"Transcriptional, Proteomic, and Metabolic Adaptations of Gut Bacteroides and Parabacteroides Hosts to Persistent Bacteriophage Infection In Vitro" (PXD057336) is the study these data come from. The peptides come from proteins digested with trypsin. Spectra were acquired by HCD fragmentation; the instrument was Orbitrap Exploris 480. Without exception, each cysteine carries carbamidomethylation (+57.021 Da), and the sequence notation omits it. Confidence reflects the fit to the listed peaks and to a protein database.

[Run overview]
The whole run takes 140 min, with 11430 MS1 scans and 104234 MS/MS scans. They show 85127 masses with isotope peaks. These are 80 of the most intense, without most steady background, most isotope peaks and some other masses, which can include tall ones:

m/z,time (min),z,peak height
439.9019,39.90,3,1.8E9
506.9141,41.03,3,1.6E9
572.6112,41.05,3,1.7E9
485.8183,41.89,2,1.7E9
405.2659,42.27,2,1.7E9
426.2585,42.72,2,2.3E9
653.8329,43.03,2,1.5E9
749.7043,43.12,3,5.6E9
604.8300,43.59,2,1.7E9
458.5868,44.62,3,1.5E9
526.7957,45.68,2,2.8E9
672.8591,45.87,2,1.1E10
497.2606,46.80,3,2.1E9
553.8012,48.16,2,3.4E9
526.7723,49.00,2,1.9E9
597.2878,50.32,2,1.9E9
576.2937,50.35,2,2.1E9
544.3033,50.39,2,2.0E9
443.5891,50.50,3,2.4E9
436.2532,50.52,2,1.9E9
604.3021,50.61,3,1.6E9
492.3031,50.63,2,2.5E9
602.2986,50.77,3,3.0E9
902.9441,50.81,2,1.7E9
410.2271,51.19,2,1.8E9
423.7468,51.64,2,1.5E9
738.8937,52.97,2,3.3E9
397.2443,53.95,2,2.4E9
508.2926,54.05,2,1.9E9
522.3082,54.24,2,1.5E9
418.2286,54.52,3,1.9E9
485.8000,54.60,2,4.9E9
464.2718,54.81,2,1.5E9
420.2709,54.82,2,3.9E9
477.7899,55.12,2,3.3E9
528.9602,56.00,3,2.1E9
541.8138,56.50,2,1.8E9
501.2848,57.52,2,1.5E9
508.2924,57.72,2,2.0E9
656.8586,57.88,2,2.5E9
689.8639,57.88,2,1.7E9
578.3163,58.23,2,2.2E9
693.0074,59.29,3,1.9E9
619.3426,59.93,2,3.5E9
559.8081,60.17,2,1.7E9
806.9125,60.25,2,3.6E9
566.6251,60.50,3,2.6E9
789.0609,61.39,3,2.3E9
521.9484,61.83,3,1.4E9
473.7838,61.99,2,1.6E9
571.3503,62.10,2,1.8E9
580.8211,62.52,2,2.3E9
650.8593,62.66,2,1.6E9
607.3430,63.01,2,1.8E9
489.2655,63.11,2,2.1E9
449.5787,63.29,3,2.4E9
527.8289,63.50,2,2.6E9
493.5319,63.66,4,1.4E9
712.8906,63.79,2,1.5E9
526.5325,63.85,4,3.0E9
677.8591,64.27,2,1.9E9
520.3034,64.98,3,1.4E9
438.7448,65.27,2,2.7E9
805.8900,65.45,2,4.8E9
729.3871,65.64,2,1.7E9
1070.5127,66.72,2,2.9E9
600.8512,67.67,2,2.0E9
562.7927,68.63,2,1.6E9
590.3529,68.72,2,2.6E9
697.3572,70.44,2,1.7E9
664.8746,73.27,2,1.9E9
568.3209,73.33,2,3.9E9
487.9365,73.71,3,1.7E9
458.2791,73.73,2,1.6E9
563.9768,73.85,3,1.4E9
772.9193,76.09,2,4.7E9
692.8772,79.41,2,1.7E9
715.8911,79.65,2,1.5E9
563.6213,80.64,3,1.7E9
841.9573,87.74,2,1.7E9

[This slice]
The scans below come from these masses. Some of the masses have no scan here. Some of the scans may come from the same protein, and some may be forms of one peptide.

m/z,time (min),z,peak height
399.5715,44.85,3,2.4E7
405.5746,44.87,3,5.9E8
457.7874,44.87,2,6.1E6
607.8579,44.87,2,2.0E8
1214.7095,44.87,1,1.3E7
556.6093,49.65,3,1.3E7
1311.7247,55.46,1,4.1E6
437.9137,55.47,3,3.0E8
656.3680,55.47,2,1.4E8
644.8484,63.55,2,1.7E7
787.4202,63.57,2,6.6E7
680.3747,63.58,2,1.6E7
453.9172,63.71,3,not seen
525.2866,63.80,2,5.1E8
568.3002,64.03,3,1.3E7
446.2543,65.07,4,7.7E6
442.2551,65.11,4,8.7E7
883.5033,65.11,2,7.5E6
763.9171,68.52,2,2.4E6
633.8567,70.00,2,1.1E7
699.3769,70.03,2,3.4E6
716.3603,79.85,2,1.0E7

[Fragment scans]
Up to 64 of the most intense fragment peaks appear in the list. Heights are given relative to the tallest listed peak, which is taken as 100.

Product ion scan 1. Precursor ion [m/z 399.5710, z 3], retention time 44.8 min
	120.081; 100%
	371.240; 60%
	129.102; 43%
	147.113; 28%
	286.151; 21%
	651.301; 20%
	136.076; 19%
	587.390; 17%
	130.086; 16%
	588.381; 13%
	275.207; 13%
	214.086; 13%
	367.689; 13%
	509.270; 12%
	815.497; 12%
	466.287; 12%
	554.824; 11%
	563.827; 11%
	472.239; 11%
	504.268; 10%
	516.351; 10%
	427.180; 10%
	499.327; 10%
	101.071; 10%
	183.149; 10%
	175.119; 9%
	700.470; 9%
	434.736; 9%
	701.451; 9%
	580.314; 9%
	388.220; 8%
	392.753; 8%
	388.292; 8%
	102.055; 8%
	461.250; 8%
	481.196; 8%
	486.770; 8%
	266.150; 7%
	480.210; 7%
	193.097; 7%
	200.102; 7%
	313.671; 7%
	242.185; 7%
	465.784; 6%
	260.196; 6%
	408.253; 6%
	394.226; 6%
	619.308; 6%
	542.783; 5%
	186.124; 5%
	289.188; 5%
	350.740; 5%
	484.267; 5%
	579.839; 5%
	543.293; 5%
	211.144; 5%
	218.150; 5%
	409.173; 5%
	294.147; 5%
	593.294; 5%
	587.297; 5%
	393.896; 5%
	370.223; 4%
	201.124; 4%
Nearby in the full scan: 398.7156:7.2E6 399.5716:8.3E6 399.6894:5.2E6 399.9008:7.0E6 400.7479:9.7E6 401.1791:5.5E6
Top candidate: AQT[Dehydrated]VDLAQIKK
Chance of being right: 0.85
Other possibilities: another sequence or form (0.15)
Peak assignments:
	120.081; 100% [?]
	371.240; 60% [?]
	129.102; 43% [y1-H2O+]
	147.113; 28% [y1+]
	286.151; 21% [?]
	651.301; 20% [?]
	136.076; 19% [?]
	587.390; 17% [y5+]
	130.086; 16% [y1-NH3+]
	588.381; 13% [?]
	275.207; 13% [y2+]
	214.086; 13% [?]
	367.689; 13% [?]
	509.270; 12% [?]
	815.497; 12% [y7+]
	466.287; 12% [?]
	554.824; 11% [y10-NH3++]
	563.827; 11% [?]
	472.239; 11% [?]
	504.268; 10% [?]
	516.351; 10% [y4+]
	427.180; 10% [?]
	499.327; 10% [y4-NH3+]
	101.071; 10% [Imm-Q]
	183.149; 10% [?]
	175.119; 9% [?]
	700.470; 9% [y6+]
	434.736; 9% [?]
	701.451; 9% [?]
	580.314; 9% [?]
	388.220; 8% [?]
	392.753; 8% [?]
	388.292; 8% [y3+]
	102.055; 8% [?]
	461.250; 8% [?]
	481.196; 8% [?]
	486.770; 8% [?]
	266.150; 7% [?]
	480.210; 7% [b5-NH3+]
	193.097; 7% [?]
	200.102; 7% [b2+]
	313.671; 7% [?]
	242.185; 7% [?]
	465.784; 6% [?]
	260.196; 6% [?]
	408.253; 6% [y7++]
	394.226; 6% [?]
	619.308; 6% [?]
	542.783; 5% [?]
	186.124; 5% [?]
	289.188; 5% [?]
	350.740; 5% [y6++]
	484.267; 5% [?]
	579.839; 5% [?]
	543.293; 5% [?]
	211.144; 5% [?]
	218.150; 5% [?]
	409.173; 5% [?]
	294.147; 5% [?]
	593.294; 5% [b6-NH3+]
	587.297; 5% [?]
	393.896; 5% [p-NH3+++]
	370.223; 4% [?]
	201.124; 4% [?]

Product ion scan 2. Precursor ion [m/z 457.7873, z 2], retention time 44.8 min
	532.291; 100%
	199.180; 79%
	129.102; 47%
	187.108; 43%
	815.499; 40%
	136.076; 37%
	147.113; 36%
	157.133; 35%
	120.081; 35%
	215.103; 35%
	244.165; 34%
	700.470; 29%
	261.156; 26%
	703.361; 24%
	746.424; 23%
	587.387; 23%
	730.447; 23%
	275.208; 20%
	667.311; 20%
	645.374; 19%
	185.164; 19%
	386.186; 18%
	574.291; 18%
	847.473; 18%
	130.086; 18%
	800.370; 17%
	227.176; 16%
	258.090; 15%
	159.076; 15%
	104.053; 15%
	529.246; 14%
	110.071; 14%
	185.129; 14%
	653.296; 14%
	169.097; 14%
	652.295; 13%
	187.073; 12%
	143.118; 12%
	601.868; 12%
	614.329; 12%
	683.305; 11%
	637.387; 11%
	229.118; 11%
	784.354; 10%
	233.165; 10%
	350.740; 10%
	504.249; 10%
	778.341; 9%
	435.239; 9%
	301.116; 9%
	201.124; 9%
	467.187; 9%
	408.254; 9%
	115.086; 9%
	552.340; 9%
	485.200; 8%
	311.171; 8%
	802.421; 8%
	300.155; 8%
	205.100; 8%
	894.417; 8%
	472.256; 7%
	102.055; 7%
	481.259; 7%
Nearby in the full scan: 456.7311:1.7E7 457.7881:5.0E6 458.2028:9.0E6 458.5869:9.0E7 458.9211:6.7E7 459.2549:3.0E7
Relative to scan 1, the neutral mass is about 282.13 Da lighter. The two peak together, so the shorter may have broken off the longer in the ion source. Shared peaks include scan 1's y1+, y2+, y5+, y6+, y6++, y7+ and y7++.
Top candidate: VDLAQIKK
Chance of being right: 0.98
Peak assignments:
	532.291; 100% [?]
	199.180; 79% [?]
	129.102; 47% [y1-H2O+]
	187.108; 43% [a2+]
	815.499; 40% [y7+]
	136.076; 37% [?]
	147.113; 36% [y1+]
	157.133; 35% [?]
	120.081; 35% [?]
	215.103; 35% [b2+]
	244.165; 34% [?]
	700.470; 29% [y6+]
	261.156; 26% [?]
	703.361; 24% [?]
	746.424; 23% [?]
	587.387; 23% [y5+]
	730.447; 23% [?]
	275.208; 20% [y2+]
	667.311; 20% [?]
	645.374; 19% [?]
	185.164; 19% [?]
	386.186; 18% [?]
	574.291; 18% [?]
	847.473; 18% [?]
	130.086; 18% [y1-NH3+]
	800.370; 17% [?]
	227.176; 16% [?]
	258.090; 15% [?]
	159.076; 15% [?]
	104.053; 15% [?]
	529.246; 14% [?]
	110.071; 14% [?]
	185.129; 14% [?]
	653.296; 14% [?]
	169.097; 14% [?]
	652.295; 13% [?]
	187.073; 12% [?]
	143.118; 12% [?]
	601.868; 12% [?]
	614.329; 12% [?]
	683.305; 11% [?]
	637.387; 11% [?]
	229.118; 11% [?]
	784.354; 10% [?]
	233.165; 10% [?]
	350.740; 10% [y6++]
	504.249; 10% [?]
	778.341; 9% [?]
	435.239; 9% [?]
	301.116; 9% [?]
	201.124; 9% [?]
	467.187; 9% [?]
	408.254; 9% [y7++]
	115.086; 9% [?]
	552.340; 9% [?]
	485.200; 8% [?]
	311.171; 8% [?]
	802.421; 8% [?]
	300.155; 8% [internal DLA]
	205.100; 8% [?]
	894.417; 8% [?]
	472.256; 7% [?]
	102.055; 7% [?]
	481.259; 7% [?]

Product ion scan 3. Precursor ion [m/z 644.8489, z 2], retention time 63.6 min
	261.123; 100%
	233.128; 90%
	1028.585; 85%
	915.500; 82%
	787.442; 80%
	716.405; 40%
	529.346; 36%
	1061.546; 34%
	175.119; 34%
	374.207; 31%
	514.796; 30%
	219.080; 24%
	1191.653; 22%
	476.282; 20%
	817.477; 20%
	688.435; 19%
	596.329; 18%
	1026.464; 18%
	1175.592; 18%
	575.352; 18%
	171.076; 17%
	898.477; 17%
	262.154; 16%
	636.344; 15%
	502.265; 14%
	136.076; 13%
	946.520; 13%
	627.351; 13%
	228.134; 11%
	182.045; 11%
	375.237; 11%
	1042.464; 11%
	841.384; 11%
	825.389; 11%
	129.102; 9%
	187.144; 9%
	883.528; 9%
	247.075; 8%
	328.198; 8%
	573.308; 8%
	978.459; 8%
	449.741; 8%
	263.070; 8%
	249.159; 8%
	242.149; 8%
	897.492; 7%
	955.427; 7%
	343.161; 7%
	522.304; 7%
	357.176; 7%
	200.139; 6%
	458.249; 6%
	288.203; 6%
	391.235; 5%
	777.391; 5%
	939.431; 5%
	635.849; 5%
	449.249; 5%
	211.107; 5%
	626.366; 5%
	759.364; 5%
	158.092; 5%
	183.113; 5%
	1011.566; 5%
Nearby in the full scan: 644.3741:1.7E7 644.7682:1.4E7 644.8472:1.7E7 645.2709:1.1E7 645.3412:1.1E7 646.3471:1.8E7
Top candidate: PYLQAADNKLR
Chance of being right: 0.90
Peak assignments:
	261.123; 100% [b2+]
	233.128; 90% [a2+]
	1028.585; 85% [y9+]
	915.500; 82% [y8+]
	787.442; 80% [y7+]
	716.405; 40% [y6+]
	529.346; 36% [?]
	1061.546; 34% [?]
	175.119; 34% [y1+]
	374.207; 31% [b3+]
	514.796; 30% [y9++]
	219.080; 24% [?]
	1191.653; 22% [y10+]
	476.282; 20% [?]
	817.477; 20% [?]
	688.435; 19% [?]
	596.329; 18% [y10++]
	1026.464; 18% [?]
	1175.592; 18% [?]
	575.352; 18% [?]
	171.076; 17% [?]
	898.477; 17% [y8-NH3+]
	262.154; 16% [?]
	636.344; 15% [p-NH3++]
	502.265; 14% [b4+]
	136.076; 13% [Imm-Y]
	946.520; 13% [?]
	627.351; 13% [y5-H2O+]
	228.134; 11% [?]
	182.045; 11% [?]
	375.237; 11% [?]
	1042.464; 11% [?]
	841.384; 11% [?]
	825.389; 11% [?]
	129.102; 9% [?]
	187.144; 9% [?]
	883.528; 9% [?]
	247.075; 8% [?]
	328.198; 8% [?]
	573.308; 8% [b5+]
	978.459; 8% [?]
	449.741; 8% [y8-NH3++]
	263.070; 8% [?]
	249.159; 8% [?]
	242.149; 8% [internal LQ]
	897.492; 7% [y8-H2O+]
	955.427; 7% [?]
	343.161; 7% [?]
	522.304; 7% [?]
	357.176; 7% [?]
	200.139; 6% [?]
	458.249; 6% [y8++]
	288.203; 6% [y2+]
	391.235; 5% [?]
	777.391; 5% [?]
	939.431; 5% [?]
	635.849; 5% [p-H2O++]
	449.249; 5% [y8-H2O++]
	211.107; 5% [?]
	626.366; 5% [?]
	759.364; 5% [b7+]
	158.092; 5% [y1-NH3+]
	183.113; 5% [?]
	1011.566; 5% [y9-NH3+]

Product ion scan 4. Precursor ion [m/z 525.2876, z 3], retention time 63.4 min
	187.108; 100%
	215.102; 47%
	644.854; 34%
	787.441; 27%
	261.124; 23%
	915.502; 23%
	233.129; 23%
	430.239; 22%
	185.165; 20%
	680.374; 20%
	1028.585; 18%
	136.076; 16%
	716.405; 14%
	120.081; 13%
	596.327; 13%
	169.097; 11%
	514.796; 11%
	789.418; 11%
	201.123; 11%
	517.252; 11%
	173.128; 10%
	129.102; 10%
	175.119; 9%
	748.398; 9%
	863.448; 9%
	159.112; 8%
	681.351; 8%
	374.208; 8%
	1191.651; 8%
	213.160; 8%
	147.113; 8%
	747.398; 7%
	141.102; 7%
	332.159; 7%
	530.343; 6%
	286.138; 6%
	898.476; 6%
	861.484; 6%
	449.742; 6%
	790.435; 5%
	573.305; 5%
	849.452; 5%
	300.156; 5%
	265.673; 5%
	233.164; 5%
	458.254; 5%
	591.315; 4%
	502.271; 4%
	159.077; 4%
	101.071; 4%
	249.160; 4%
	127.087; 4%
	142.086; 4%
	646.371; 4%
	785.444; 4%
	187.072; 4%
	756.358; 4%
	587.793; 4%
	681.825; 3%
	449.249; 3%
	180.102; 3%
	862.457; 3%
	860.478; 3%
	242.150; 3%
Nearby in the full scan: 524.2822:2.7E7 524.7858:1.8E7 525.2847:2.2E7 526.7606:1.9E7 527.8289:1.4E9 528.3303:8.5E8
Against scan 3, the neutral mass is about 285.16 Da heavier. The peaks in common include that scan's y6+, y7+, y8+, y8++, y9+, y9++, y10+ and y10++.
Top candidate: DVAPYLQAADNKLR
Chance of being right: 0.90
Peak assignments:
	187.108; 100% [a2+]
	215.102; 47% [b2+]
	644.854; 34% [y11++]
	787.441; 27% [y7+]
	261.124; 23% [internal PY]
	915.502; 23% [y8+]
	233.129; 23% [internal PY-CO]
	430.239; 22% [y11+++]
	185.165; 20% [?]
	680.374; 20% [y12++]
	1028.585; 18% [y9+]
	136.076; 16% [Imm-Y]
	716.405; 14% [y6+]
	120.081; 13% [?]
	596.327; 13% [y10++]
	169.097; 11% [internal AP]
	514.796; 11% [y9++]
	789.418; 11% [?]
	201.123; 11% [?]
	517.252; 11% [?]
	173.128; 10% [?]
	129.102; 10% [?]
	175.119; 9% [y1+]
	748.398; 9% [?]
	863.448; 9% [?]
	159.112; 8% [?]
	681.351; 8% [?]
	374.208; 8% [internal PYL]
	1191.651; 8% [y10+]
	213.160; 8% [?]
	147.113; 8% [?]
	747.398; 7% [?]
	141.102; 7% [internal AP-CO]
	332.159; 7% [internal APY]
	530.343; 6% [y4+]
	286.138; 6% [b3+]
	898.476; 6% [y8-NH3+]
	861.484; 6% [?]
	449.742; 6% [y8-NH3++]
	790.435; 5% [?]
	573.305; 5% [internal PYLQA]
	849.452; 5% [?]
	300.156; 5% [?]
	265.673; 5% [y4++]
	233.164; 5% [?]
	458.254; 5% [y8++]
	591.315; 4% [?]
	502.271; 4% [?]
	159.077; 4% [internal AD-CO]
	101.071; 4% [Imm-Q]
	249.160; 4% [?]
	127.087; 4% [?]
	142.086; 4% [?]
	646.371; 4% [?]
	785.444; 4% [?]
	187.072; 4% [internal AD]
	756.358; 4% [?]
	587.793; 4% [?]
	681.825; 3% [?]
	449.249; 3% [y8-H2O++]
	180.102; 3% [?]
	862.457; 3% [?]
	860.478; 3% [?]
	242.150; 3% [internal LQ]

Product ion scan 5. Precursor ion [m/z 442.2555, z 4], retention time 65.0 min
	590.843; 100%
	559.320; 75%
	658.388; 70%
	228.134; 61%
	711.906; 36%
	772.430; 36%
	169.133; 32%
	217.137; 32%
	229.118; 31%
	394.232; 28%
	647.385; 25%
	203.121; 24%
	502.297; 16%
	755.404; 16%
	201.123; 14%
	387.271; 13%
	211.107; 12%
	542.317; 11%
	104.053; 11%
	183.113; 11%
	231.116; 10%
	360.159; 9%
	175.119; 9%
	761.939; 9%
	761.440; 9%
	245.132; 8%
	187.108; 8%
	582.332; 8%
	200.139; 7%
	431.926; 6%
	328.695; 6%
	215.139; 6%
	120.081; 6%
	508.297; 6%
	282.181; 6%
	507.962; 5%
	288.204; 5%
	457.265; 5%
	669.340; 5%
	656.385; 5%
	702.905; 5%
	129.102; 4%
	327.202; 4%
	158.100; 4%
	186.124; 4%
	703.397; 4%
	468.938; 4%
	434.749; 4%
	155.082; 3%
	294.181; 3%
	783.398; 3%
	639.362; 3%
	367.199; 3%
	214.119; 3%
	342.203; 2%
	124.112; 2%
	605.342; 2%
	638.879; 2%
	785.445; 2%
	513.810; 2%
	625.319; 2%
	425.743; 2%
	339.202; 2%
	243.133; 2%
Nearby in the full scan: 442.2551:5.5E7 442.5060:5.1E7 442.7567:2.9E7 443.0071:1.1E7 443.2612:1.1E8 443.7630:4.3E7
Top candidate: IMVELPGIKEPERVR
Chance of being right: 0.99
Peak assignments:
	590.843; 100% [y10++]
	559.320; 75% [?]
	658.388; 70% [?]
	228.134; 61% [?]
	711.906; 36% [y12++]
	772.430; 36% [?]
	169.133; 32% [?]
	217.137; 32% [a2+]
	229.118; 31% [?]
	394.232; 28% [y10+++]
	647.385; 25% [y11++]
	203.121; 24% [?]
	502.297; 16% [?]
	755.404; 16% [?]
	201.123; 14% [?]
	387.271; 13% [?]
	211.107; 12% [?]
	542.317; 11% [y9++]
	104.053; 11% [Imm-M]
	183.113; 11% [?]
	231.116; 10% [?]
	360.159; 9% [internal MVE]
	175.119; 9% [y1+]
	761.939; 9% [y13++ iso1]
	761.440; 9% [y13++]
	245.132; 8% [b2+]
	187.108; 8% [?]
	582.332; 8% [y10-NH3++]
	200.139; 7% [?]
	431.926; 6% [y11+++]
	328.695; 6% [y5++]
	215.139; 6% [?]
	120.081; 6% [?]
	508.297; 6% [y13+++ iso1]
	282.181; 6% [?]
	507.962; 5% [y13+++]
	288.204; 5% [?]
	457.265; 5% [y7++]
	669.340; 5% [?]
	656.385; 5% [y5+]
	702.905; 5% [y12-H2O++]
	129.102; 4% [?]
	327.202; 4% [?]
	158.100; 4% [?]
	186.124; 4% [?]
	703.397; 4% [y12-NH3++]
	468.938; 4% [?]
	434.749; 4% [?]
	155.082; 3% [?]
	294.181; 3% [?]
	783.398; 3% [?]
	639.362; 3% [y5-NH3+]
	367.199; 3% [?]
	214.119; 3% [?]
	342.203; 2% [internal VEL]
	124.112; 2% [?]
	605.342; 2% [?]
	638.879; 2% [?]
	785.445; 2% [?]
	513.810; 2% [y8++]
	625.319; 2% [?]
	425.743; 2% [?]
	339.202; 2% [?]
	243.133; 2% [?]

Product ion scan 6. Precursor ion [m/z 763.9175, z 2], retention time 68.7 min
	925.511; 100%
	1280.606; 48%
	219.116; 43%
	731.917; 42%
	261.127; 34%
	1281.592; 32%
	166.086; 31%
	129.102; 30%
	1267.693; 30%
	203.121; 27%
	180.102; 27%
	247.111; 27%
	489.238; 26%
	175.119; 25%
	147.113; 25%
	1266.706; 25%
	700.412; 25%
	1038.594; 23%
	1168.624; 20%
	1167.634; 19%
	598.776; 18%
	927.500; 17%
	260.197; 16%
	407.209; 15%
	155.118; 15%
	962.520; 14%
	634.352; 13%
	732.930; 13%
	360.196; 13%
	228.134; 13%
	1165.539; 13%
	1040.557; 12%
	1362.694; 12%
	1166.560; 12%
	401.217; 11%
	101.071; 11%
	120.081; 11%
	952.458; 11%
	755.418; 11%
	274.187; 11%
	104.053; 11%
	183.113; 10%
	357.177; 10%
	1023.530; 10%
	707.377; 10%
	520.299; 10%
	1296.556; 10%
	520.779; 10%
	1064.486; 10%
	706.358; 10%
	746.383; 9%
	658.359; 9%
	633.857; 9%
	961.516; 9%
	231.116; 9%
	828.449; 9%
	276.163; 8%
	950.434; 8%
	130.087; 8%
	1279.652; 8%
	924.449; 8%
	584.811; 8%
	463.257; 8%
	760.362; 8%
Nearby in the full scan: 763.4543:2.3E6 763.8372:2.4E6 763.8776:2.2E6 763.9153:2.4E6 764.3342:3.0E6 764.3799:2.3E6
Top candidate: IM[Oxidation]VELPGIKEPER
Chance of being right: 0.99
Peak assignments:
	925.511; 100% [y8+]
	1280.606; 48% [?]
	219.116; 43% [?]
	731.917; 42% [p-CH4SO++]
	261.127; 34% [b2+]
	1281.592; 32% [?]
	166.086; 31% [?]
	129.102; 30% [?]
	1267.693; 30% [?]
	203.121; 27% [?]
	180.102; 27% [?]
	247.111; 27% [?]
	489.238; 26% [b4+]
	175.119; 25% [y1+]
	147.113; 25% [?]
	1266.706; 25% [y11+]
	700.412; 25% [?]
	1038.594; 23% [y9+]
	1168.624; 20% [?]
	1167.634; 19% [y10+]
	598.776; 18% [?]
	927.500; 17% [?]
	260.197; 16% [?]
	407.209; 15% [?]
	155.118; 15% [?]
	962.520; 14% [?]
	634.352; 13% [?]
	732.930; 13% [?]
	360.196; 13% [b3+]
	228.134; 13% [?]
	1165.539; 13% [?]
	1040.557; 12% [?]
	1362.694; 12% [?]
	1166.560; 12% [?]
	401.217; 11% [y3+]
	101.071; 11% [?]
	120.081; 11% [?]
	952.458; 11% [?]
	755.418; 11% [?]
	274.187; 11% [?]
	104.053; 11% [Imm-M]
	183.113; 10% [?]
	357.177; 10% [?]
	1023.530; 10% [?]
	707.377; 10% [y12++]
	520.299; 10% [?]
	1296.556; 10% [?]
	520.779; 10% [?]
	1064.486; 10% [?]
	706.358; 10% [?]
	746.383; 9% [?]
	658.359; 9% [y5+]
	633.857; 9% [y11++]
	961.516; 9% [?]
	231.116; 9% [?]
	828.449; 9% [y7+]
	276.163; 8% [?]
	950.434; 8% [?]
	130.087; 8% [?]
	1279.652; 8% [?]
	924.449; 8% [?]
	584.811; 8% [?]
	463.257; 8% [y8++]
	760.362; 8% [?]
Another precursor seems to contribute: M[Oxidation]VDTNDEWIMTR, charge 2, m/z 763.83; its peaks: b2+ 247.111, y3+ 407.209, y7+ 950.434, y8+ 1064.486, y9+ 1165.539

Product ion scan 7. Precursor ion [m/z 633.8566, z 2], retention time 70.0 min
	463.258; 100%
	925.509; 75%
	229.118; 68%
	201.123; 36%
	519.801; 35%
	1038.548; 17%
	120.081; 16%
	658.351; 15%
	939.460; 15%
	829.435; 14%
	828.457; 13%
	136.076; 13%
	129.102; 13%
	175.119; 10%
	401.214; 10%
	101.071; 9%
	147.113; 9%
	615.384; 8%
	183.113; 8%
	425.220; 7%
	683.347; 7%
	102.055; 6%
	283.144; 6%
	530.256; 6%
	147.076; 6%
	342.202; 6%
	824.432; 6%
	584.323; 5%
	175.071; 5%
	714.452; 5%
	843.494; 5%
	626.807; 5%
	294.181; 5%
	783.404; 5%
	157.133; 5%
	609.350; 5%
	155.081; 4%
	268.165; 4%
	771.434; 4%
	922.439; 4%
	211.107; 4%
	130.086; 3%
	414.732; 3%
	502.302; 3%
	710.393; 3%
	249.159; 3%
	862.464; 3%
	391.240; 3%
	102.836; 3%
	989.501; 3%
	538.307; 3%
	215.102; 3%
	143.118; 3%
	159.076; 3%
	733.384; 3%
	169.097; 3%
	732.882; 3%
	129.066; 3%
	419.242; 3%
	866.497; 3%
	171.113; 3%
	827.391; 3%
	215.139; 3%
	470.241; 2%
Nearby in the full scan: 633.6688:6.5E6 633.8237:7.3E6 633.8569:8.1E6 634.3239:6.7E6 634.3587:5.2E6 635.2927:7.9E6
Against scan 6, this peptide measures about 260.12 Da lighter. Shared peaks include scan 6's y1+, y3+, y5+, y7+, y8+ and y8++. Shifted by that mass: scan 6's b4+ to 229.118 (b2+ here).
Top candidate: VELPGIKEPER
Chance of being right: 0.99
Peak assignments:
	463.258; 100% [y8++]
	925.509; 75% [y8+]
	229.118; 68% [b2+]
	201.123; 36% [a2+]
	519.801; 35% [y9++]
	1038.548; 17% [?]
	120.081; 16% [?]
	658.351; 15% [y5+]
	939.460; 15% [?]
	829.435; 14% [?]
	828.457; 13% [y7+]
	136.076; 13% [?]
	129.102; 13% [?]
	175.119; 10% [y1+]
	401.214; 10% [y3+]
	101.071; 9% [?]
	147.113; 9% [?]
	615.384; 8% [?]
	183.113; 8% [?]
	425.220; 7% [?]
	683.347; 7% [?]
	102.055; 6% [Imm-E]
	283.144; 6% [?]
	530.256; 6% [y4+]
	147.076; 6% [?]
	342.202; 6% [b3+]
	824.432; 6% [?]
	584.323; 5% [y10++]
	175.071; 5% [?]
	714.452; 5% [?]
	843.494; 5% [?]
	626.807; 5% [?]
	294.181; 5% [?]
	783.404; 5% [?]
	157.133; 5% [?]
	609.350; 5% [?]
	155.081; 4% [internal PG]
	268.165; 4% [internal LPG]
	771.434; 4% [y6+]
	922.439; 4% [?]
	211.107; 4% [b2-H2O+]
	130.086; 3% [?]
	414.732; 3% [y7++]
	502.302; 3% [?]
	710.393; 3% [?]
	249.159; 3% [?]
	862.464; 3% [?]
	391.240; 3% [?]
	102.836; 3% [?]
	989.501; 3% [?]
	538.307; 3% [?]
	215.102; 3% [?]
	143.118; 3% [internal GI-CO]
	159.076; 3% [?]
	733.384; 3% [?]
	169.097; 3% [?]
	732.882; 3% [?]
	129.066; 3% [?]
	419.242; 3% [?]
	866.497; 3% [b8+]
	171.113; 3% [internal GI]
	827.391; 3% [?]
	215.139; 3% [?]
	470.241; 2% [?]

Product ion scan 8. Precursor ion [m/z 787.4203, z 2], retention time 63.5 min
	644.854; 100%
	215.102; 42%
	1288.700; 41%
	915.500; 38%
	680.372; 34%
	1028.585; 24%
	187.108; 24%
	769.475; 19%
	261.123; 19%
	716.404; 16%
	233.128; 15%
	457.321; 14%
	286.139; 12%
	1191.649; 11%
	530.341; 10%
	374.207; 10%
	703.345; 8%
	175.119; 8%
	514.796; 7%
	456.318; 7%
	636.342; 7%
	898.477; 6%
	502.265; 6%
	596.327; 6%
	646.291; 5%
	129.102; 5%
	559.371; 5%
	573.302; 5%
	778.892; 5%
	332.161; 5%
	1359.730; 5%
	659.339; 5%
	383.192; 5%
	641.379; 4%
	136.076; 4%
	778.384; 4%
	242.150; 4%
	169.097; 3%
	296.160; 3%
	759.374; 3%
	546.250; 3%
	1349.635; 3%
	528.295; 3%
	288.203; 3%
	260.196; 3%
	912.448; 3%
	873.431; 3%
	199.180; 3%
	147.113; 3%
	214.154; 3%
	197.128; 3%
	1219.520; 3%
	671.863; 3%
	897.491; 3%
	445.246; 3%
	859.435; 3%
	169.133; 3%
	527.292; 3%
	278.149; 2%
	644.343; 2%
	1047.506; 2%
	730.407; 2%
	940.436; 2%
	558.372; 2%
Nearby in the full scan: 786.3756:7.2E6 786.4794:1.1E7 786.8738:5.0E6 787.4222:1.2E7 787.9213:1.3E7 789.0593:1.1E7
The same neutral mass as scan 4, in a different charge state and at about the same time. The peaks in common include scan 4's y6+, y8+, y9+, y9++, y10+, y10++, y11++ and y12++.
Top candidate: DVAPYLQAADNKLR
Chance of being right: 0.99
Peak assignments:
	644.854; 100% [y11++]
	215.102; 42% [b2+]
	1288.700; 41% [y11+]
	915.500; 38% [y8+]
	680.372; 34% [y12++]
	1028.585; 24% [y9+]
	187.108; 24% [a2+]
	769.475; 19% [?]
	261.123; 19% [internal PY]
	716.404; 16% [y6+]
	233.128; 15% [internal PY-CO]
	457.321; 14% [?]
	286.139; 12% [b3+]
	1191.649; 11% [y10+]
	530.341; 10% [y4+]
	374.207; 10% [internal PYL]
	703.345; 8% [?]
	175.119; 8% [y1+]
	514.796; 7% [y9++]
	456.318; 7% [?]
	636.342; 7% [y11-NH3++]
	898.477; 6% [y8-NH3+]
	502.265; 6% [internal PYLQ]
	596.327; 6% [y10++]
	646.291; 5% [?]
	129.102; 5% [?]
	559.371; 5% [?]
	573.302; 5% [internal PYLQA]
	778.892; 5% [?]
	332.161; 5% [internal APY]
	1359.730; 5% [y12+]
	659.339; 5% [b6+]
	383.192; 5% [b4+]
	641.379; 4% [?]
	136.076; 4% [Imm-Y]
	778.384; 4% [?]
	242.150; 4% [internal LQ]
	169.097; 3% [internal AP]
	296.160; 3% [?]
	759.374; 3% [?]
	546.250; 3% [b5+]
	1349.635; 3% [?]
	528.295; 3% [?]
	288.203; 3% [y2+]
	260.196; 3% [?]
	912.448; 3% [b9-NH3+]
	873.431; 3% [?]
	199.180; 3% [?]
	147.113; 3% [?]
	214.154; 3% [internal LQ-CO]
	197.128; 3% [?]
	1219.520; 3% [?]
	671.863; 3% [y12-NH3++]
	897.491; 3% [y8-H2O+]
	445.246; 3% [internal APYL]
	859.435; 3% [?]
	169.133; 3% [?]
	527.292; 3% [?]
	278.149; 2% [?]
	644.343; 2% [internal PYLQAA]
	1047.506; 2% [?]
	730.407; 2% [?]
	940.436; 2% [?]
	558.372; 2% [?]
Another precursor seems to contribute: ILGSGTSTGVPEIGCK, charge 2, m/z 788.41; its peaks: y1+ 147.113, y6+ 703.345, y8+ 859.435, y10+ 1047.506, y14+ 1349.635

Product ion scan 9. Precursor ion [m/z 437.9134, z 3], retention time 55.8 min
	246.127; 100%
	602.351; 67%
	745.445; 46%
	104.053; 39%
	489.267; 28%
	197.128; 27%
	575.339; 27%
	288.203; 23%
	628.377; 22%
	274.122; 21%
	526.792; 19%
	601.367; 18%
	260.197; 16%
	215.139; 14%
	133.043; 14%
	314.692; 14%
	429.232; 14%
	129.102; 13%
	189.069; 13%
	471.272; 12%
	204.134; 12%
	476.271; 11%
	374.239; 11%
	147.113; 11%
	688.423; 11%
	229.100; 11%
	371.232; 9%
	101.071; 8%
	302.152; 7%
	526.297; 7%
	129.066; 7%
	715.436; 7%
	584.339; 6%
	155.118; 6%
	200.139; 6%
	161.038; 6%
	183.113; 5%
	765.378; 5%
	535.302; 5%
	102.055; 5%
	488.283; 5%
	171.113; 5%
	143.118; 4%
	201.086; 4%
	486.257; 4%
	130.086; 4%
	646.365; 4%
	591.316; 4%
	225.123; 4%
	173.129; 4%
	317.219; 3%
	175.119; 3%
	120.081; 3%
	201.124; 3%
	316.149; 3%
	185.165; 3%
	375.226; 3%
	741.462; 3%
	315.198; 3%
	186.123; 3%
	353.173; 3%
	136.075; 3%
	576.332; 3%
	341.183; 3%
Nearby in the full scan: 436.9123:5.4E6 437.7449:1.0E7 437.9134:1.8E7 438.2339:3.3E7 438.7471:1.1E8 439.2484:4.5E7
Top candidate: EIQAELPKDLR
Chance of being right: 0.99
Peak assignments:
	246.127; 100% [?]
	602.351; 67% [?]
	745.445; 46% [?]
	104.053; 39% [?]
	489.267; 28% [?]
	197.128; 27% [?]
	575.339; 27% [?]
	288.203; 23% [y2+]
	628.377; 22% [y5+]
	274.122; 21% [?]
	526.792; 19% [y9-NH3++]
	601.367; 18% [?]
	260.197; 16% [?]
	215.139; 14% [a2+]
	133.043; 14% [?]
	314.692; 14% [y5++]
	429.232; 14% [?]
	129.102; 13% [?]
	189.069; 13% [?]
	471.272; 12% [y8++]
	204.134; 12% [?]
	476.271; 11% [?]
	374.239; 11% [?]
	147.113; 11% [?]
	688.423; 11% [?]
	229.100; 11% [?]
	371.232; 9% [y6++]
	101.071; 8% [Imm-Q]
	302.152; 7% [?]
	526.297; 7% [y9-H2O++]
	129.066; 7% [?]
	715.436; 7% [?]
	584.339; 6% [?]
	155.118; 6% [?]
	200.139; 6% [?]
	161.038; 6% [?]
	183.113; 5% [?]
	765.378; 5% [?]
	535.302; 5% [y9++]
	102.055; 5% [a1+]
	488.283; 5% [?]
	171.113; 5% [?]
	143.118; 4% [?]
	201.086; 4% [?]
	486.257; 4% [?]
	130.086; 4% [?]
	646.365; 4% [?]
	591.316; 4% [?]
	225.123; 4% [b2-H2O+]
	173.129; 4% [?]
	317.219; 3% [?]
	175.119; 3% [y1+]
	120.081; 3% [?]
	201.124; 3% [?]
	316.149; 3% [?]
	185.165; 3% [?]
	375.226; 3% [?]
	741.462; 3% [y6+]
	315.198; 3% [?]
	186.123; 3% [?]
	353.173; 3% [?]
	136.075; 3% [?]
	576.332; 3% [?]
	341.183; 3% [?]
Another precursor seems to contribute: MGIVTDIK, charge 2, m/z 438.75; its peaks: y1+ 147.113, b2+ 189.069, y2+ 260.197, b3+ 302.152, y3+ 375.226, y4+ 476.271, y5+ 575.339, y6+ 688.423, y7+ 745.445

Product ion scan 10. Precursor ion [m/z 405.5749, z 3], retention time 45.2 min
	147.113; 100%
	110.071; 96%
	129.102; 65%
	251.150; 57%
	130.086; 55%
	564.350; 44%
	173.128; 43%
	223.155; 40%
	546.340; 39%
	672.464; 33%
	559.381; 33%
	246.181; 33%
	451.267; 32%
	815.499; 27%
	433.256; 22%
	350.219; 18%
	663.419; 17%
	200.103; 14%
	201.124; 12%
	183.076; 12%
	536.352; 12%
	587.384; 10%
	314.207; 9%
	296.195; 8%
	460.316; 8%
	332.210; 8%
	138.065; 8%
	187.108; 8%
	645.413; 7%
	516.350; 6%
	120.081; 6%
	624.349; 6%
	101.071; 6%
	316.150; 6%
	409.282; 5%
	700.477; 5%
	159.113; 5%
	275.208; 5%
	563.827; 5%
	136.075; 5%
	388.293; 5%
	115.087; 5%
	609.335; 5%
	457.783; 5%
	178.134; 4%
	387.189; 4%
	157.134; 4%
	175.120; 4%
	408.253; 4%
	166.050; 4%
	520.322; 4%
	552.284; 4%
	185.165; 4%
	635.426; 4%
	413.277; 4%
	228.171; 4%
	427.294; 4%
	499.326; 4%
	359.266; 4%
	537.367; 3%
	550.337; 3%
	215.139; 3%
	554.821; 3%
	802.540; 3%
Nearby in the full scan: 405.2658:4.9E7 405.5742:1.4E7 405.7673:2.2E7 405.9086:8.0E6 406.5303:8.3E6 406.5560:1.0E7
Against scan 1, this peptide measures about 18.01 Da heavier. Shared peaks include that scan's y1+, y2+, y3+, y4+, y5+, y6+, y7+ and y7++.
Top candidate: AQTVDLAQIKK
Chance of being right: 0.99
Peak assignments:
	147.113; 100% [y1+]
	110.071; 96% [?]
	129.102; 65% [y1-H2O+]
	251.150; 57% [?]
	130.086; 55% [y1-NH3+]
	564.350; 44% [?]
	173.128; 43% [?]
	223.155; 40% [?]
	546.340; 39% [?]
	672.464; 33% [?]
	559.381; 33% [?]
	246.181; 33% [?]
	451.267; 32% [?]
	815.499; 27% [y7+]
	433.256; 22% [?]
	350.219; 18% [?]
	663.419; 17% [?]
	200.103; 14% [b2+]
	201.124; 12% [?]
	183.076; 12% [b2-NH3+]
	536.352; 12% [?]
	587.384; 10% [y5+]
	314.207; 9% [?]
	296.195; 8% [?]
	460.316; 8% [?]
	332.210; 8% [?]
	138.065; 8% [?]
	187.108; 8% [?]
	645.413; 7% [?]
	516.350; 6% [y4+]
	120.081; 6% [?]
	624.349; 6% [?]
	101.071; 6% [Imm-Q]
	316.150; 6% [internal TVD]
	409.282; 5% [?]
	700.477; 5% [y6+]
	159.113; 5% [?]
	275.208; 5% [y2+]
	563.827; 5% [y10-NH3++]
	136.075; 5% [?]
	388.293; 5% [y3+]
	115.087; 5% [?]
	609.335; 5% [?]
	457.783; 5% [y8++]
	178.134; 4% [?]
	387.189; 4% [?]
	157.134; 4% [?]
	175.120; 4% [?]
	408.253; 4% [y7++]
	166.050; 4% [?]
	520.322; 4% [?]
	552.284; 4% [?]
	185.165; 4% [?]
	635.426; 4% [?]
	413.277; 4% [?]
	228.171; 4% [?]
	427.294; 4% [?]
	499.326; 4% [y4-NH3+]
	359.266; 4% [?]
	537.367; 3% [?]
	550.337; 3% [?]
	215.139; 3% [?]
	554.821; 3% [?]
	802.540; 3% [?]
Another precursor seems to contribute: HLVTIVK, charge 2, m/z 405.27; its peaks: y2+ 246.181, b2+ 251.150, b3+ 350.219, y3+ 359.266, b4+ 451.267, y4+ 460.316, y5+ 559.381, b5+ 564.350, b6+ 663.419, y6+ 672.464

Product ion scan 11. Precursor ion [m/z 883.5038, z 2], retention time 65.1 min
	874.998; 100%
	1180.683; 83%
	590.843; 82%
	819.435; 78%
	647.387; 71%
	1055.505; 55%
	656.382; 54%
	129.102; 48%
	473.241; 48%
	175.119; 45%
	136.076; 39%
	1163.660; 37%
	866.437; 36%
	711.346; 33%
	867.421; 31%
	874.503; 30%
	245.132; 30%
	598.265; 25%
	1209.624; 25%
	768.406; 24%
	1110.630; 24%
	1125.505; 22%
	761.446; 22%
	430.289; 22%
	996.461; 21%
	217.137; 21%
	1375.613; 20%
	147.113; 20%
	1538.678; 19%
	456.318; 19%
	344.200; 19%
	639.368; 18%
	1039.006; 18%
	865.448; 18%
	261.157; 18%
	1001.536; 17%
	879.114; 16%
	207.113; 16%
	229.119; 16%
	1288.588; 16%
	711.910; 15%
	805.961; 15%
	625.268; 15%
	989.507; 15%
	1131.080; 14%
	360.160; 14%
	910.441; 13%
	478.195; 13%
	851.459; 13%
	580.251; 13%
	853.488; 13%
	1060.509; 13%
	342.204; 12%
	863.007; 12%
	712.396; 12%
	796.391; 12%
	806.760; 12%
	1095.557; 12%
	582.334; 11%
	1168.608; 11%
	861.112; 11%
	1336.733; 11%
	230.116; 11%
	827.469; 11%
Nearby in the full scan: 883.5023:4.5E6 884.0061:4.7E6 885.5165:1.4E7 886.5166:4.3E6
The same neutral mass as scan 5, at another charge and at about the same time. The peaks in common include scan 5's b2+, y1+, y5+, y10++, y11++, y12++ and y13++.
Top candidate: IMVELPGIKEPERVR
Chance of being right: 0.99
Peak assignments:
	874.998; 100% [p-NH3++]
	1180.683; 83% [y10+]
	590.843; 82% [y10++]
	819.435; 78% [?]
	647.387; 71% [y11++]
	1055.505; 55% [?]
	656.382; 54% [y5+]
	129.102; 48% [?]
	473.241; 48% [b4+]
	175.119; 45% [y1+]
	136.076; 39% [?]
	1163.660; 37% [y10-NH3+]
	866.437; 36% [?]
	711.346; 33% [?]
	867.421; 31% [?]
	874.503; 30% [p-H2O++]
	245.132; 30% [b2+]
	598.265; 25% [?]
	1209.624; 25% [?]
	768.406; 24% [y6-NH3+]
	1110.630; 24% [b10+]
	1125.505; 22% [?]
	761.446; 22% [y13++]
	430.289; 22% [y3+]
	996.461; 21% [?]
	217.137; 21% [a2+]
	1375.613; 20% [?]
	147.113; 20% [?]
	1538.678; 19% [?]
	456.318; 19% [?]
	344.200; 19% [b3+]
	639.368; 18% [y5-NH3+]
	1039.006; 18% [?]
	865.448; 18% [?]
	261.157; 18% [?]
	1001.536; 17% [?]
	879.114; 16% [?]
	207.113; 16% [?]
	229.119; 16% [internal VE]
	1288.588; 16% [?]
	711.910; 15% [y12++]
	805.961; 15% [?]
	625.268; 15% [?]
	989.507; 15% [?]
	1131.080; 14% [?]
	360.160; 14% [internal MVE]
	910.441; 13% [?]
	478.195; 13% [?]
	851.459; 13% [?]
	580.251; 13% [?]
	853.488; 13% [b8+]
	1060.509; 13% [?]
	342.204; 12% [internal VEL]
	863.007; 12% [?]
	712.396; 12% [?]
	796.391; 12% [?]
	806.760; 12% [?]
	1095.557; 12% [?]
	582.334; 11% [y10-NH3++]
	1168.608; 11% [?]
	861.112; 11% [?]
	1336.733; 11% [b12+]
	230.116; 11% [?]
	827.469; 11% [?]

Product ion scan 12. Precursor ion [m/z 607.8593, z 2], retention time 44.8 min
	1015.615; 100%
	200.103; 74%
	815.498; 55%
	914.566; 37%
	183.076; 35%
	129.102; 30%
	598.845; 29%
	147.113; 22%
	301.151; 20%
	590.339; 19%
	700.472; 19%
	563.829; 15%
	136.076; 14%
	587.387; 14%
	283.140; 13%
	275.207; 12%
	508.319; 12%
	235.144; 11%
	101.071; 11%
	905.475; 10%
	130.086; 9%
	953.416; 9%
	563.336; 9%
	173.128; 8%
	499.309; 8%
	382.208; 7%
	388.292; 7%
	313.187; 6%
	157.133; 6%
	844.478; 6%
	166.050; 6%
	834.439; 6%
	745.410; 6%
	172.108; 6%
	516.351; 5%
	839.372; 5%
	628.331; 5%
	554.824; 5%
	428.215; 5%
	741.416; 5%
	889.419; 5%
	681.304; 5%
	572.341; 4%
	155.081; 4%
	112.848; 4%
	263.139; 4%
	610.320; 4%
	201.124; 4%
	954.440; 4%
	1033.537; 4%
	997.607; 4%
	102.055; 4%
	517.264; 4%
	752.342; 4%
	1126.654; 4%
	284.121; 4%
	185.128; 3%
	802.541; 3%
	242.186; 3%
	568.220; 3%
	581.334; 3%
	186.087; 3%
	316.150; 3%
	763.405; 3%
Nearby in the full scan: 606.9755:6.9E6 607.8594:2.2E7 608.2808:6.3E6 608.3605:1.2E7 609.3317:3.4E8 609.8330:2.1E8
The same neutral mass as scan 10, in a different charge state and at about the same time. The peaks in common include that scan's b2+, y1+, y2+, y3+, y4+, y5+, y6+ and y7+.
Top candidate: AQTVDLAQIKK
Chance of being right: 0.99
Peak assignments:
	1015.615; 100% [y9+]
	200.103; 74% [b2+]
	815.498; 55% [y7+]
	914.566; 37% [y8+]
	183.076; 35% [b2-NH3+]
	129.102; 30% [y1-H2O+]
	598.845; 29% [?]
	147.113; 22% [y1+]
	301.151; 20% [b3+]
	590.339; 19% [?]
	700.472; 19% [y6+]
	563.829; 15% [y10-NH3++]
	136.076; 14% [?]
	587.387; 14% [y5+]
	283.140; 13% [b3-H2O+]
	275.207; 12% [y2+]
	508.319; 12% [?]
	235.144; 11% [?]
	101.071; 11% [Imm-Q]
	905.475; 10% [?]
	130.086; 9% [y1-NH3+]
	953.416; 9% [?]
	563.336; 9% [y10-H2O++]
	173.128; 8% [internal TV-CO]
	499.309; 8% [y9-H2O++]
	382.208; 7% [b4-H2O+]
	388.292; 7% [y3+]
	313.187; 6% [internal LAQ]
	157.133; 6% [internal LA-CO]
	844.478; 6% [?]
	166.050; 6% [?]
	834.439; 6% [?]
	745.410; 6% [?]
	172.108; 6% [a2+]
	516.351; 5% [y4+]
	839.372; 5% [?]
	628.331; 5% [b6+]
	554.824; 5% [?]
	428.215; 5% [internal DLAQ]
	741.416; 5% [?]
	889.419; 5% [?]
	681.304; 5% [?]
	572.341; 4% [y10++]
	155.081; 4% [?]
	112.848; 4% [?]
	263.139; 4% [?]
	610.320; 4% [b6-H2O+]
	201.124; 4% [internal TV]
	954.440; 4% [?]
	1033.537; 4% [?]
	997.607; 4% [y9-H2O+]
	102.055; 4% [?]
	517.264; 4% [?]
	752.342; 4% [?]
	1126.654; 4% [y10-NH3+]
	284.121; 4% [b3-NH3+]
	185.128; 3% [internal LA]
	802.541; 3% [?]
	242.186; 3% [internal IK]
	568.220; 3% [?]
	581.334; 3% [?]
	186.087; 3% [?]
	316.150; 3% [internal TVD]
	763.405; 3% [?]
Another precursor seems to contribute: VYNSALNM[Oxidation]CK, charge 2, m/z 608.28; its peaks: b2+ 263.139, y4+ 568.220, y5+ 681.304, y6+ 752.342, y7+ 839.372, y8+ 953.416

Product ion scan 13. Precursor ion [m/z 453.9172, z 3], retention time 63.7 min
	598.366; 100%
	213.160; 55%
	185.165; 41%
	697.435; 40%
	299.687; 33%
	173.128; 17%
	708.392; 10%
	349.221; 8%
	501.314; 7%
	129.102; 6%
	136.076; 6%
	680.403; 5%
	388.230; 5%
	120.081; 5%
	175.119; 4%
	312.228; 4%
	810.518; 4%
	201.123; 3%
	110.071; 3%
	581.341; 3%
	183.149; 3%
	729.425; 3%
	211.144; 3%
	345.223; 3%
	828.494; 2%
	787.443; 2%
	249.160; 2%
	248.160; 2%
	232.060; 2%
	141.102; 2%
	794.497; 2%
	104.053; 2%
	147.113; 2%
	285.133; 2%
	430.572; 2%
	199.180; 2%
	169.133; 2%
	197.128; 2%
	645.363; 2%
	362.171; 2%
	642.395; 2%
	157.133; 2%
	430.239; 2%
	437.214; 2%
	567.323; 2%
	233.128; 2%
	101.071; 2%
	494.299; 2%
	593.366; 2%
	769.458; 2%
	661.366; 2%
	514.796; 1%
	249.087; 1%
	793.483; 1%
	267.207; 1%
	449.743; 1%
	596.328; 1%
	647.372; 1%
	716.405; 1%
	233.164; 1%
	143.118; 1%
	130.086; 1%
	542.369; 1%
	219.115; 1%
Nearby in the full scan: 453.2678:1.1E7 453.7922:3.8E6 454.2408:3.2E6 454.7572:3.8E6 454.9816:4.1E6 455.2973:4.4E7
Against scan 3, this peptide measures about 71.05 Da heavier. The peaks in common include scan 3's y1+, y6+, y7+, y9++ and y10++.
Top candidate: APYLQAADNKLR
Chance of being right: 0.70
Other possibilities: another sequence or form (0.30)
Peak assignments:
	598.366; 100% [?]
	213.160; 55% [?]
	185.165; 41% [?]
	697.435; 40% [?]
	299.687; 33% [?]
	173.128; 17% [?]
	708.392; 10% [?]
	349.221; 8% [?]
	501.314; 7% [?]
	129.102; 6% [?]
	136.076; 6% [Imm-Y]
	680.403; 5% [?]
	388.230; 5% [?]
	120.081; 5% [?]
	175.119; 4% [y1+]
	312.228; 4% [?]
	810.518; 4% [?]
	201.123; 3% [?]
	110.071; 3% [?]
	581.341; 3% [?]
	183.149; 3% [?]
	729.425; 3% [?]
	211.144; 3% [?]
	345.223; 3% [?]
	828.494; 2% [?]
	787.443; 2% [y7+]
	249.160; 2% [?]
	248.160; 2% [?]
	232.060; 2% [?]
	141.102; 2% [a2+]
	794.497; 2% [?]
	104.053; 2% [?]
	147.113; 2% [?]
	285.133; 2% [?]
	430.572; 2% [y11+++ iso1]
	199.180; 2% [?]
	169.133; 2% [?]
	197.128; 2% [?]
	645.363; 2% [y5+]
	362.171; 2% [?]
	642.395; 2% [?]
	157.133; 2% [?]
	430.239; 2% [y11+++]
	437.214; 2% [?]
	567.323; 2% [?]
	233.128; 2% [?]
	101.071; 2% [Imm-Q]
	494.299; 2% [?]
	593.366; 2% [?]
	769.458; 2% [?]
	661.366; 2% [?]
	514.796; 1% [y9++]
	249.087; 1% [?]
	793.483; 1% [?]
	267.207; 1% [?]
	449.743; 1% [y8-NH3++]
	596.328; 1% [y10++]
	647.372; 1% [?]
	716.405; 1% [y6+]
	233.164; 1% [?]
	143.118; 1% [?]
	130.086; 1% [?]
	542.369; 1% [?]
	219.115; 1% [?]

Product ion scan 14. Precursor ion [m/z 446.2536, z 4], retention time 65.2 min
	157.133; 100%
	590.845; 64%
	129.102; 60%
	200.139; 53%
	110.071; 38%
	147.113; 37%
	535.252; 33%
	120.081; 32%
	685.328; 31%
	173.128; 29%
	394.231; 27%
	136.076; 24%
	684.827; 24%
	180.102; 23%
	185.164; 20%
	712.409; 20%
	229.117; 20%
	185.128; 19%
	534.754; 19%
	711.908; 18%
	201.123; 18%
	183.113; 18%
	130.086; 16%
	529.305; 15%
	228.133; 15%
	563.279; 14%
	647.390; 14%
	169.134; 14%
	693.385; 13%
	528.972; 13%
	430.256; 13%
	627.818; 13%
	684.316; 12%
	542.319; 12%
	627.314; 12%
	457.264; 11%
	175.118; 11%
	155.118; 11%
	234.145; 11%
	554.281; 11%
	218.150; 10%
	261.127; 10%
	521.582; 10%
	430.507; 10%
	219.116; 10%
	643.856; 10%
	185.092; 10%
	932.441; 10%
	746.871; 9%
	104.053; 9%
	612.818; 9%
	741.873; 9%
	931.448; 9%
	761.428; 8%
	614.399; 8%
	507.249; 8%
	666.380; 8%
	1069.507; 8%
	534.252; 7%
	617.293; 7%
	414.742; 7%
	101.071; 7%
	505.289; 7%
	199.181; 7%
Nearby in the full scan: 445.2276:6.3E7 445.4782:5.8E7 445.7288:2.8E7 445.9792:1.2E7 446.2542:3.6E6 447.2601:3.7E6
Compared with scan 11, the neutral mass is about 15.99 Da heavier. The peaks in common include scan 11's y1+, y10++, y11++, y12++ and y13++. Moved by the same mass: that scan's b2+ to 261.127.
Top candidate: IM[Oxidation]VELPGIKEPERVR
Chance of being right: 0.99
Peak assignments:
	157.133; 100% [?]
	590.845; 64% [y10++]
	129.102; 60% [?]
	200.139; 53% [?]
	110.071; 38% [?]
	147.113; 37% [?]
	535.252; 33% [?]
	120.081; 32% [?]
	685.328; 31% [?]
	173.128; 29% [?]
	394.231; 27% [y10+++]
	136.076; 24% [?]
	684.827; 24% [?]
	180.102; 23% [?]
	185.164; 20% [?]
	712.409; 20% [y12++ iso1]
	229.117; 20% [?]
	185.128; 19% [?]
	534.754; 19% [?]
	711.908; 18% [y12++]
	201.123; 18% [?]
	183.113; 18% [?]
	130.086; 16% [?]
	529.305; 15% [?]
	228.133; 15% [?]
	563.279; 14% [?]
	647.390; 14% [y11++]
	169.134; 14% [?]
	693.385; 13% [?]
	528.972; 13% [?]
	430.256; 13% [p-CH4SO++++]
	627.818; 13% [?]
	684.316; 12% [?]
	542.319; 12% [y9++]
	627.314; 12% [?]
	457.264; 11% [y7++]
	175.118; 11% [y1+]
	155.118; 11% [?]
	234.145; 11% [?]
	554.281; 11% [?]
	218.150; 10% [?]
	261.127; 10% [b2+]
	521.582; 10% [?]
	430.507; 10% [p-CH4SO++++ iso1]
	219.116; 10% [?]
	643.856; 10% [?]
	185.092; 10% [?]
	932.441; 10% [?]
	746.871; 9% [?]
	104.053; 9% [Imm-M]
	612.818; 9% [?]
	741.873; 9% [?]
	931.448; 9% [?]
	761.428; 8% [y13++]
	614.399; 8% [?]
	507.249; 8% [?]
	666.380; 8% [?]
	1069.507; 8% [?]
	534.252; 7% [?]
	617.293; 7% [?]
	414.742; 7% [?]
	101.071; 7% [?]
	505.289; 7% [y8-NH3++]
	199.181; 7% [?]

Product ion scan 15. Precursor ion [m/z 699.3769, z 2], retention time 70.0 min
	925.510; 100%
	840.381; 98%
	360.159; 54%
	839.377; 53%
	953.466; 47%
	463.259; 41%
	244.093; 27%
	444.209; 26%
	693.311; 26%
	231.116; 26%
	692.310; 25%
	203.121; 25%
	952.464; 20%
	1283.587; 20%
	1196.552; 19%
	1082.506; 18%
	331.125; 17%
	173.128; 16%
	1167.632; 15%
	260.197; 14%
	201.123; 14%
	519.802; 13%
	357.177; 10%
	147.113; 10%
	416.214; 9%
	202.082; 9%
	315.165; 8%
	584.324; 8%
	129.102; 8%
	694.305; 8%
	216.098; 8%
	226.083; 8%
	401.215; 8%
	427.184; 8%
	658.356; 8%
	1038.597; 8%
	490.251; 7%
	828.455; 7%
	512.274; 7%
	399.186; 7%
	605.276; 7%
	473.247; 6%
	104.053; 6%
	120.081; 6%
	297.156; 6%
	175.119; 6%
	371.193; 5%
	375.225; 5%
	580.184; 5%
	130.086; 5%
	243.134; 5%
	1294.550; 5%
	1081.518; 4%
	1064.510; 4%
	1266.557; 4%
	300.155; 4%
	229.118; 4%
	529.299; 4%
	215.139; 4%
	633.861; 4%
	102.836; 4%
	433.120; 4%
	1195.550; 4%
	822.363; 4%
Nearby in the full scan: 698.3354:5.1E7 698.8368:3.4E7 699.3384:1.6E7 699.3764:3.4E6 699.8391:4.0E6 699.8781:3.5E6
Against scan 7, the neutral mass is about 131.04 Da heavier. The peaks in common include scan 7's y1+, y3+, y5+, y7+, y8+, y8++, y9++ and y10++. Moved by the same mass: scan 7's b2+ to 360.159 (b3+ here), b3+ to 473.247 (b4+ here).
Top candidate: MVELPGIKEPER
Chance of being right: 0.99
Peak assignments:
	925.510; 100% [y8+]
	840.381; 98% [?]
	360.159; 54% [b3+]
	839.377; 53% [?]
	953.466; 47% [?]
	463.259; 41% [y8++]
	244.093; 27% [?]
	444.209; 26% [?]
	693.311; 26% [?]
	231.116; 26% [b2+]
	692.310; 25% [?]
	203.121; 25% [a2+]
	952.464; 20% [?]
	1283.587; 20% [?]
	1196.552; 19% [?]
	1082.506; 18% [?]
	331.125; 17% [?]
	173.128; 16% [?]
	1167.632; 15% [y10+]
	260.197; 14% [?]
	201.123; 14% [?]
	519.802; 13% [y9++]
	357.177; 10% [?]
	147.113; 10% [?]
	416.214; 9% [?]
	202.082; 9% [?]
	315.165; 8% [?]
	584.324; 8% [y10++]
	129.102; 8% [?]
	694.305; 8% [?]
	216.098; 8% [?]
	226.083; 8% [?]
	401.215; 8% [y3+]
	427.184; 8% [?]
	658.356; 8% [y5+]
	1038.597; 8% [y9+]
	490.251; 7% [?]
	828.455; 7% [y7+]
	512.274; 7% [?]
	399.186; 7% [?]
	605.276; 7% [?]
	473.247; 6% [b4+]
	104.053; 6% [Imm-M]
	120.081; 6% [?]
	297.156; 6% [?]
	175.119; 6% [y1+]
	371.193; 5% [?]
	375.225; 5% [?]
	580.184; 5% [?]
	130.086; 5% [?]
	243.134; 5% [?]
	1294.550; 5% [?]
	1081.518; 4% [?]
	1064.510; 4% [?]
	1266.557; 4% [?]
	300.155; 4% [?]
	229.118; 4% [?]
	529.299; 4% [?]
	215.139; 4% [?]
	633.861; 4% [y11++]
	102.836; 4% [?]
	433.120; 4% [?]
	1195.550; 4% [?]
	822.363; 4% [?]

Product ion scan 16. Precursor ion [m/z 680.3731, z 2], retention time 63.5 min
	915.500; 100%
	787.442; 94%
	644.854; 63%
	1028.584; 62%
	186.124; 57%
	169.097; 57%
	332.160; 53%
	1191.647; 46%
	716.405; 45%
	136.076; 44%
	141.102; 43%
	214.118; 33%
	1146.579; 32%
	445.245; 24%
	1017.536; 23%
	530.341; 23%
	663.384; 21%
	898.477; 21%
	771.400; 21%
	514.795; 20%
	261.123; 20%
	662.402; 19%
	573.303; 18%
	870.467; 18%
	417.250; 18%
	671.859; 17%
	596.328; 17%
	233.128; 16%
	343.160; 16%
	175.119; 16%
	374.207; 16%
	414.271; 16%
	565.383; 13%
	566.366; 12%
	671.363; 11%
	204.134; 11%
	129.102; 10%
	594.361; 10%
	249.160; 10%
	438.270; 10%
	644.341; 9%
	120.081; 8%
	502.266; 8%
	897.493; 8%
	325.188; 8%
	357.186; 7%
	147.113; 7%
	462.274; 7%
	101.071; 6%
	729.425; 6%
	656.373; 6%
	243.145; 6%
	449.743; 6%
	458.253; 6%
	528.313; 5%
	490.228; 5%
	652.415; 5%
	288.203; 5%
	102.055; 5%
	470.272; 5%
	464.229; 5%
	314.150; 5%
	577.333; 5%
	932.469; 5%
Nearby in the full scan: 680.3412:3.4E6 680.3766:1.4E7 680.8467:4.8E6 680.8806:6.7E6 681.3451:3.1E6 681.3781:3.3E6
Against scan 3, this peptide measures about 71.05 Da heavier. The two peak together, so the shorter may have broken off the longer in the ion source. Recurring here: that scan's y6+, y7+, y8+, y8++, y9+, y9++, y10+ and y10++. Shifted by that mass: that scan's b3+ to 445.245 (b4+ here), b4+ to 573.303 (b5+ here), b5+ to 644.341 (b6+ here).
Top candidate: APYLQAADNKLR
Chance of being right: 0.99
Peak assignments:
	915.500; 100% [y8+]
	787.442; 94% [y7+]
	644.854; 63% [y11++]
	1028.584; 62% [y9+]
	186.124; 57% [?]
	169.097; 57% [b2+]
	332.160; 53% [b3+]
	1191.647; 46% [y10+]
	716.405; 45% [y6+]
	136.076; 44% [Imm-Y]
	141.102; 43% [a2+]
	214.118; 33% [?]
	1146.579; 32% [?]
	445.245; 24% [b4+]
	1017.536; 23% [?]
	530.341; 23% [y4+]
	663.384; 21% [?]
	898.477; 21% [y8-NH3+]
	771.400; 21% [?]
	514.795; 20% [y9++]
	261.123; 20% [internal PY]
	662.402; 19% [?]
	573.303; 18% [b5+]
	870.467; 18% [?]
	417.250; 18% [a4+]
	671.859; 17% [p-NH3++]
	596.328; 17% [y10++]
	233.128; 16% [internal PY-CO]
	343.160; 16% [?]
	175.119; 16% [y1+]
	374.207; 16% [internal PYL]
	414.271; 16% [?]
	565.383; 13% [?]
	566.366; 12% [?]
	671.363; 11% [p-H2O++]
	204.134; 11% [?]
	129.102; 10% [?]
	594.361; 10% [?]
	249.160; 10% [?]
	438.270; 10% [?]
	644.341; 9% [b6+]
	120.081; 8% [?]
	502.266; 8% [internal PYLQ]
	897.493; 8% [y8-H2O+]
	325.188; 8% [?]
	357.186; 7% [?]
	147.113; 7% [?]
	462.274; 7% [?]
	101.071; 6% [Imm-Q]
	729.425; 6% [?]
	656.373; 6% [?]
	243.145; 6% [internal NK]
	449.743; 6% [y8-NH3++]
	458.253; 6% [y8++]
	528.313; 5% [?]
	490.228; 5% [?]
	652.415; 5% [?]
	288.203; 5% [y2+]
	102.055; 5% [?]
	470.272; 5% [?]
	464.229; 5% [?]
	314.150; 5% [b3-H2O+]
	577.333; 5% [?]
	932.469; 5% [?]

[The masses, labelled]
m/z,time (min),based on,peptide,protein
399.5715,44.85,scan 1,AQT[Dehydrated]VDLAQIKK,secF
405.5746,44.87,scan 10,AQTVDLAQIKK,secF
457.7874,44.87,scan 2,VDLAQIKK,secF
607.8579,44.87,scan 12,AQTVDLAQIKK,secF
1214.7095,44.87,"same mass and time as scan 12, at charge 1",AQTVDLAQIKK,secF
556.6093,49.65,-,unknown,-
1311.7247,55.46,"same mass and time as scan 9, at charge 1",EIQAELPKDLR,secF
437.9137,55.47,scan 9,EIQAELPKDLR,secF
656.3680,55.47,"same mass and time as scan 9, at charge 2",EIQAELPKDLR,secF
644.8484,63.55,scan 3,PYLQAADNKLR,secF
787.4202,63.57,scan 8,DVAPYLQAADNKLR,secF
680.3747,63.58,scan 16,APYLQAADNKLR,secF
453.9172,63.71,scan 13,APYLQAADNKLR (uncertain),"secF, if the peptide is right"
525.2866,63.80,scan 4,DVAPYLQAADNKLR,secF
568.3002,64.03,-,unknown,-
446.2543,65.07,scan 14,IM[Oxidation]VELPGIKEPERVR,secF
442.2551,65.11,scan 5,IMVELPGIKEPERVR,secF
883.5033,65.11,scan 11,IMVELPGIKEPERVR,secF
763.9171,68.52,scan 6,IM[Oxidation]VELPGIKEPER,secF
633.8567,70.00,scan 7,VELPGIKEPER,secF
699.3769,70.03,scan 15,MVELPGIKEPER,secF
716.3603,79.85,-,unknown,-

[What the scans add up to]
- Scans 1, 2, 3, 4, 5, 6, 7, 8, 9, 10, 11, 12, 14, 15 and 16: 10 peptides of Multifunctional fusion protein (secF, A0A3E4L2A3, Bacteroides intestinalis). These scans cover residues 207-221, 240-253, 295-305 and 343-353 of its 999 residues. Scan 13 may belong here too.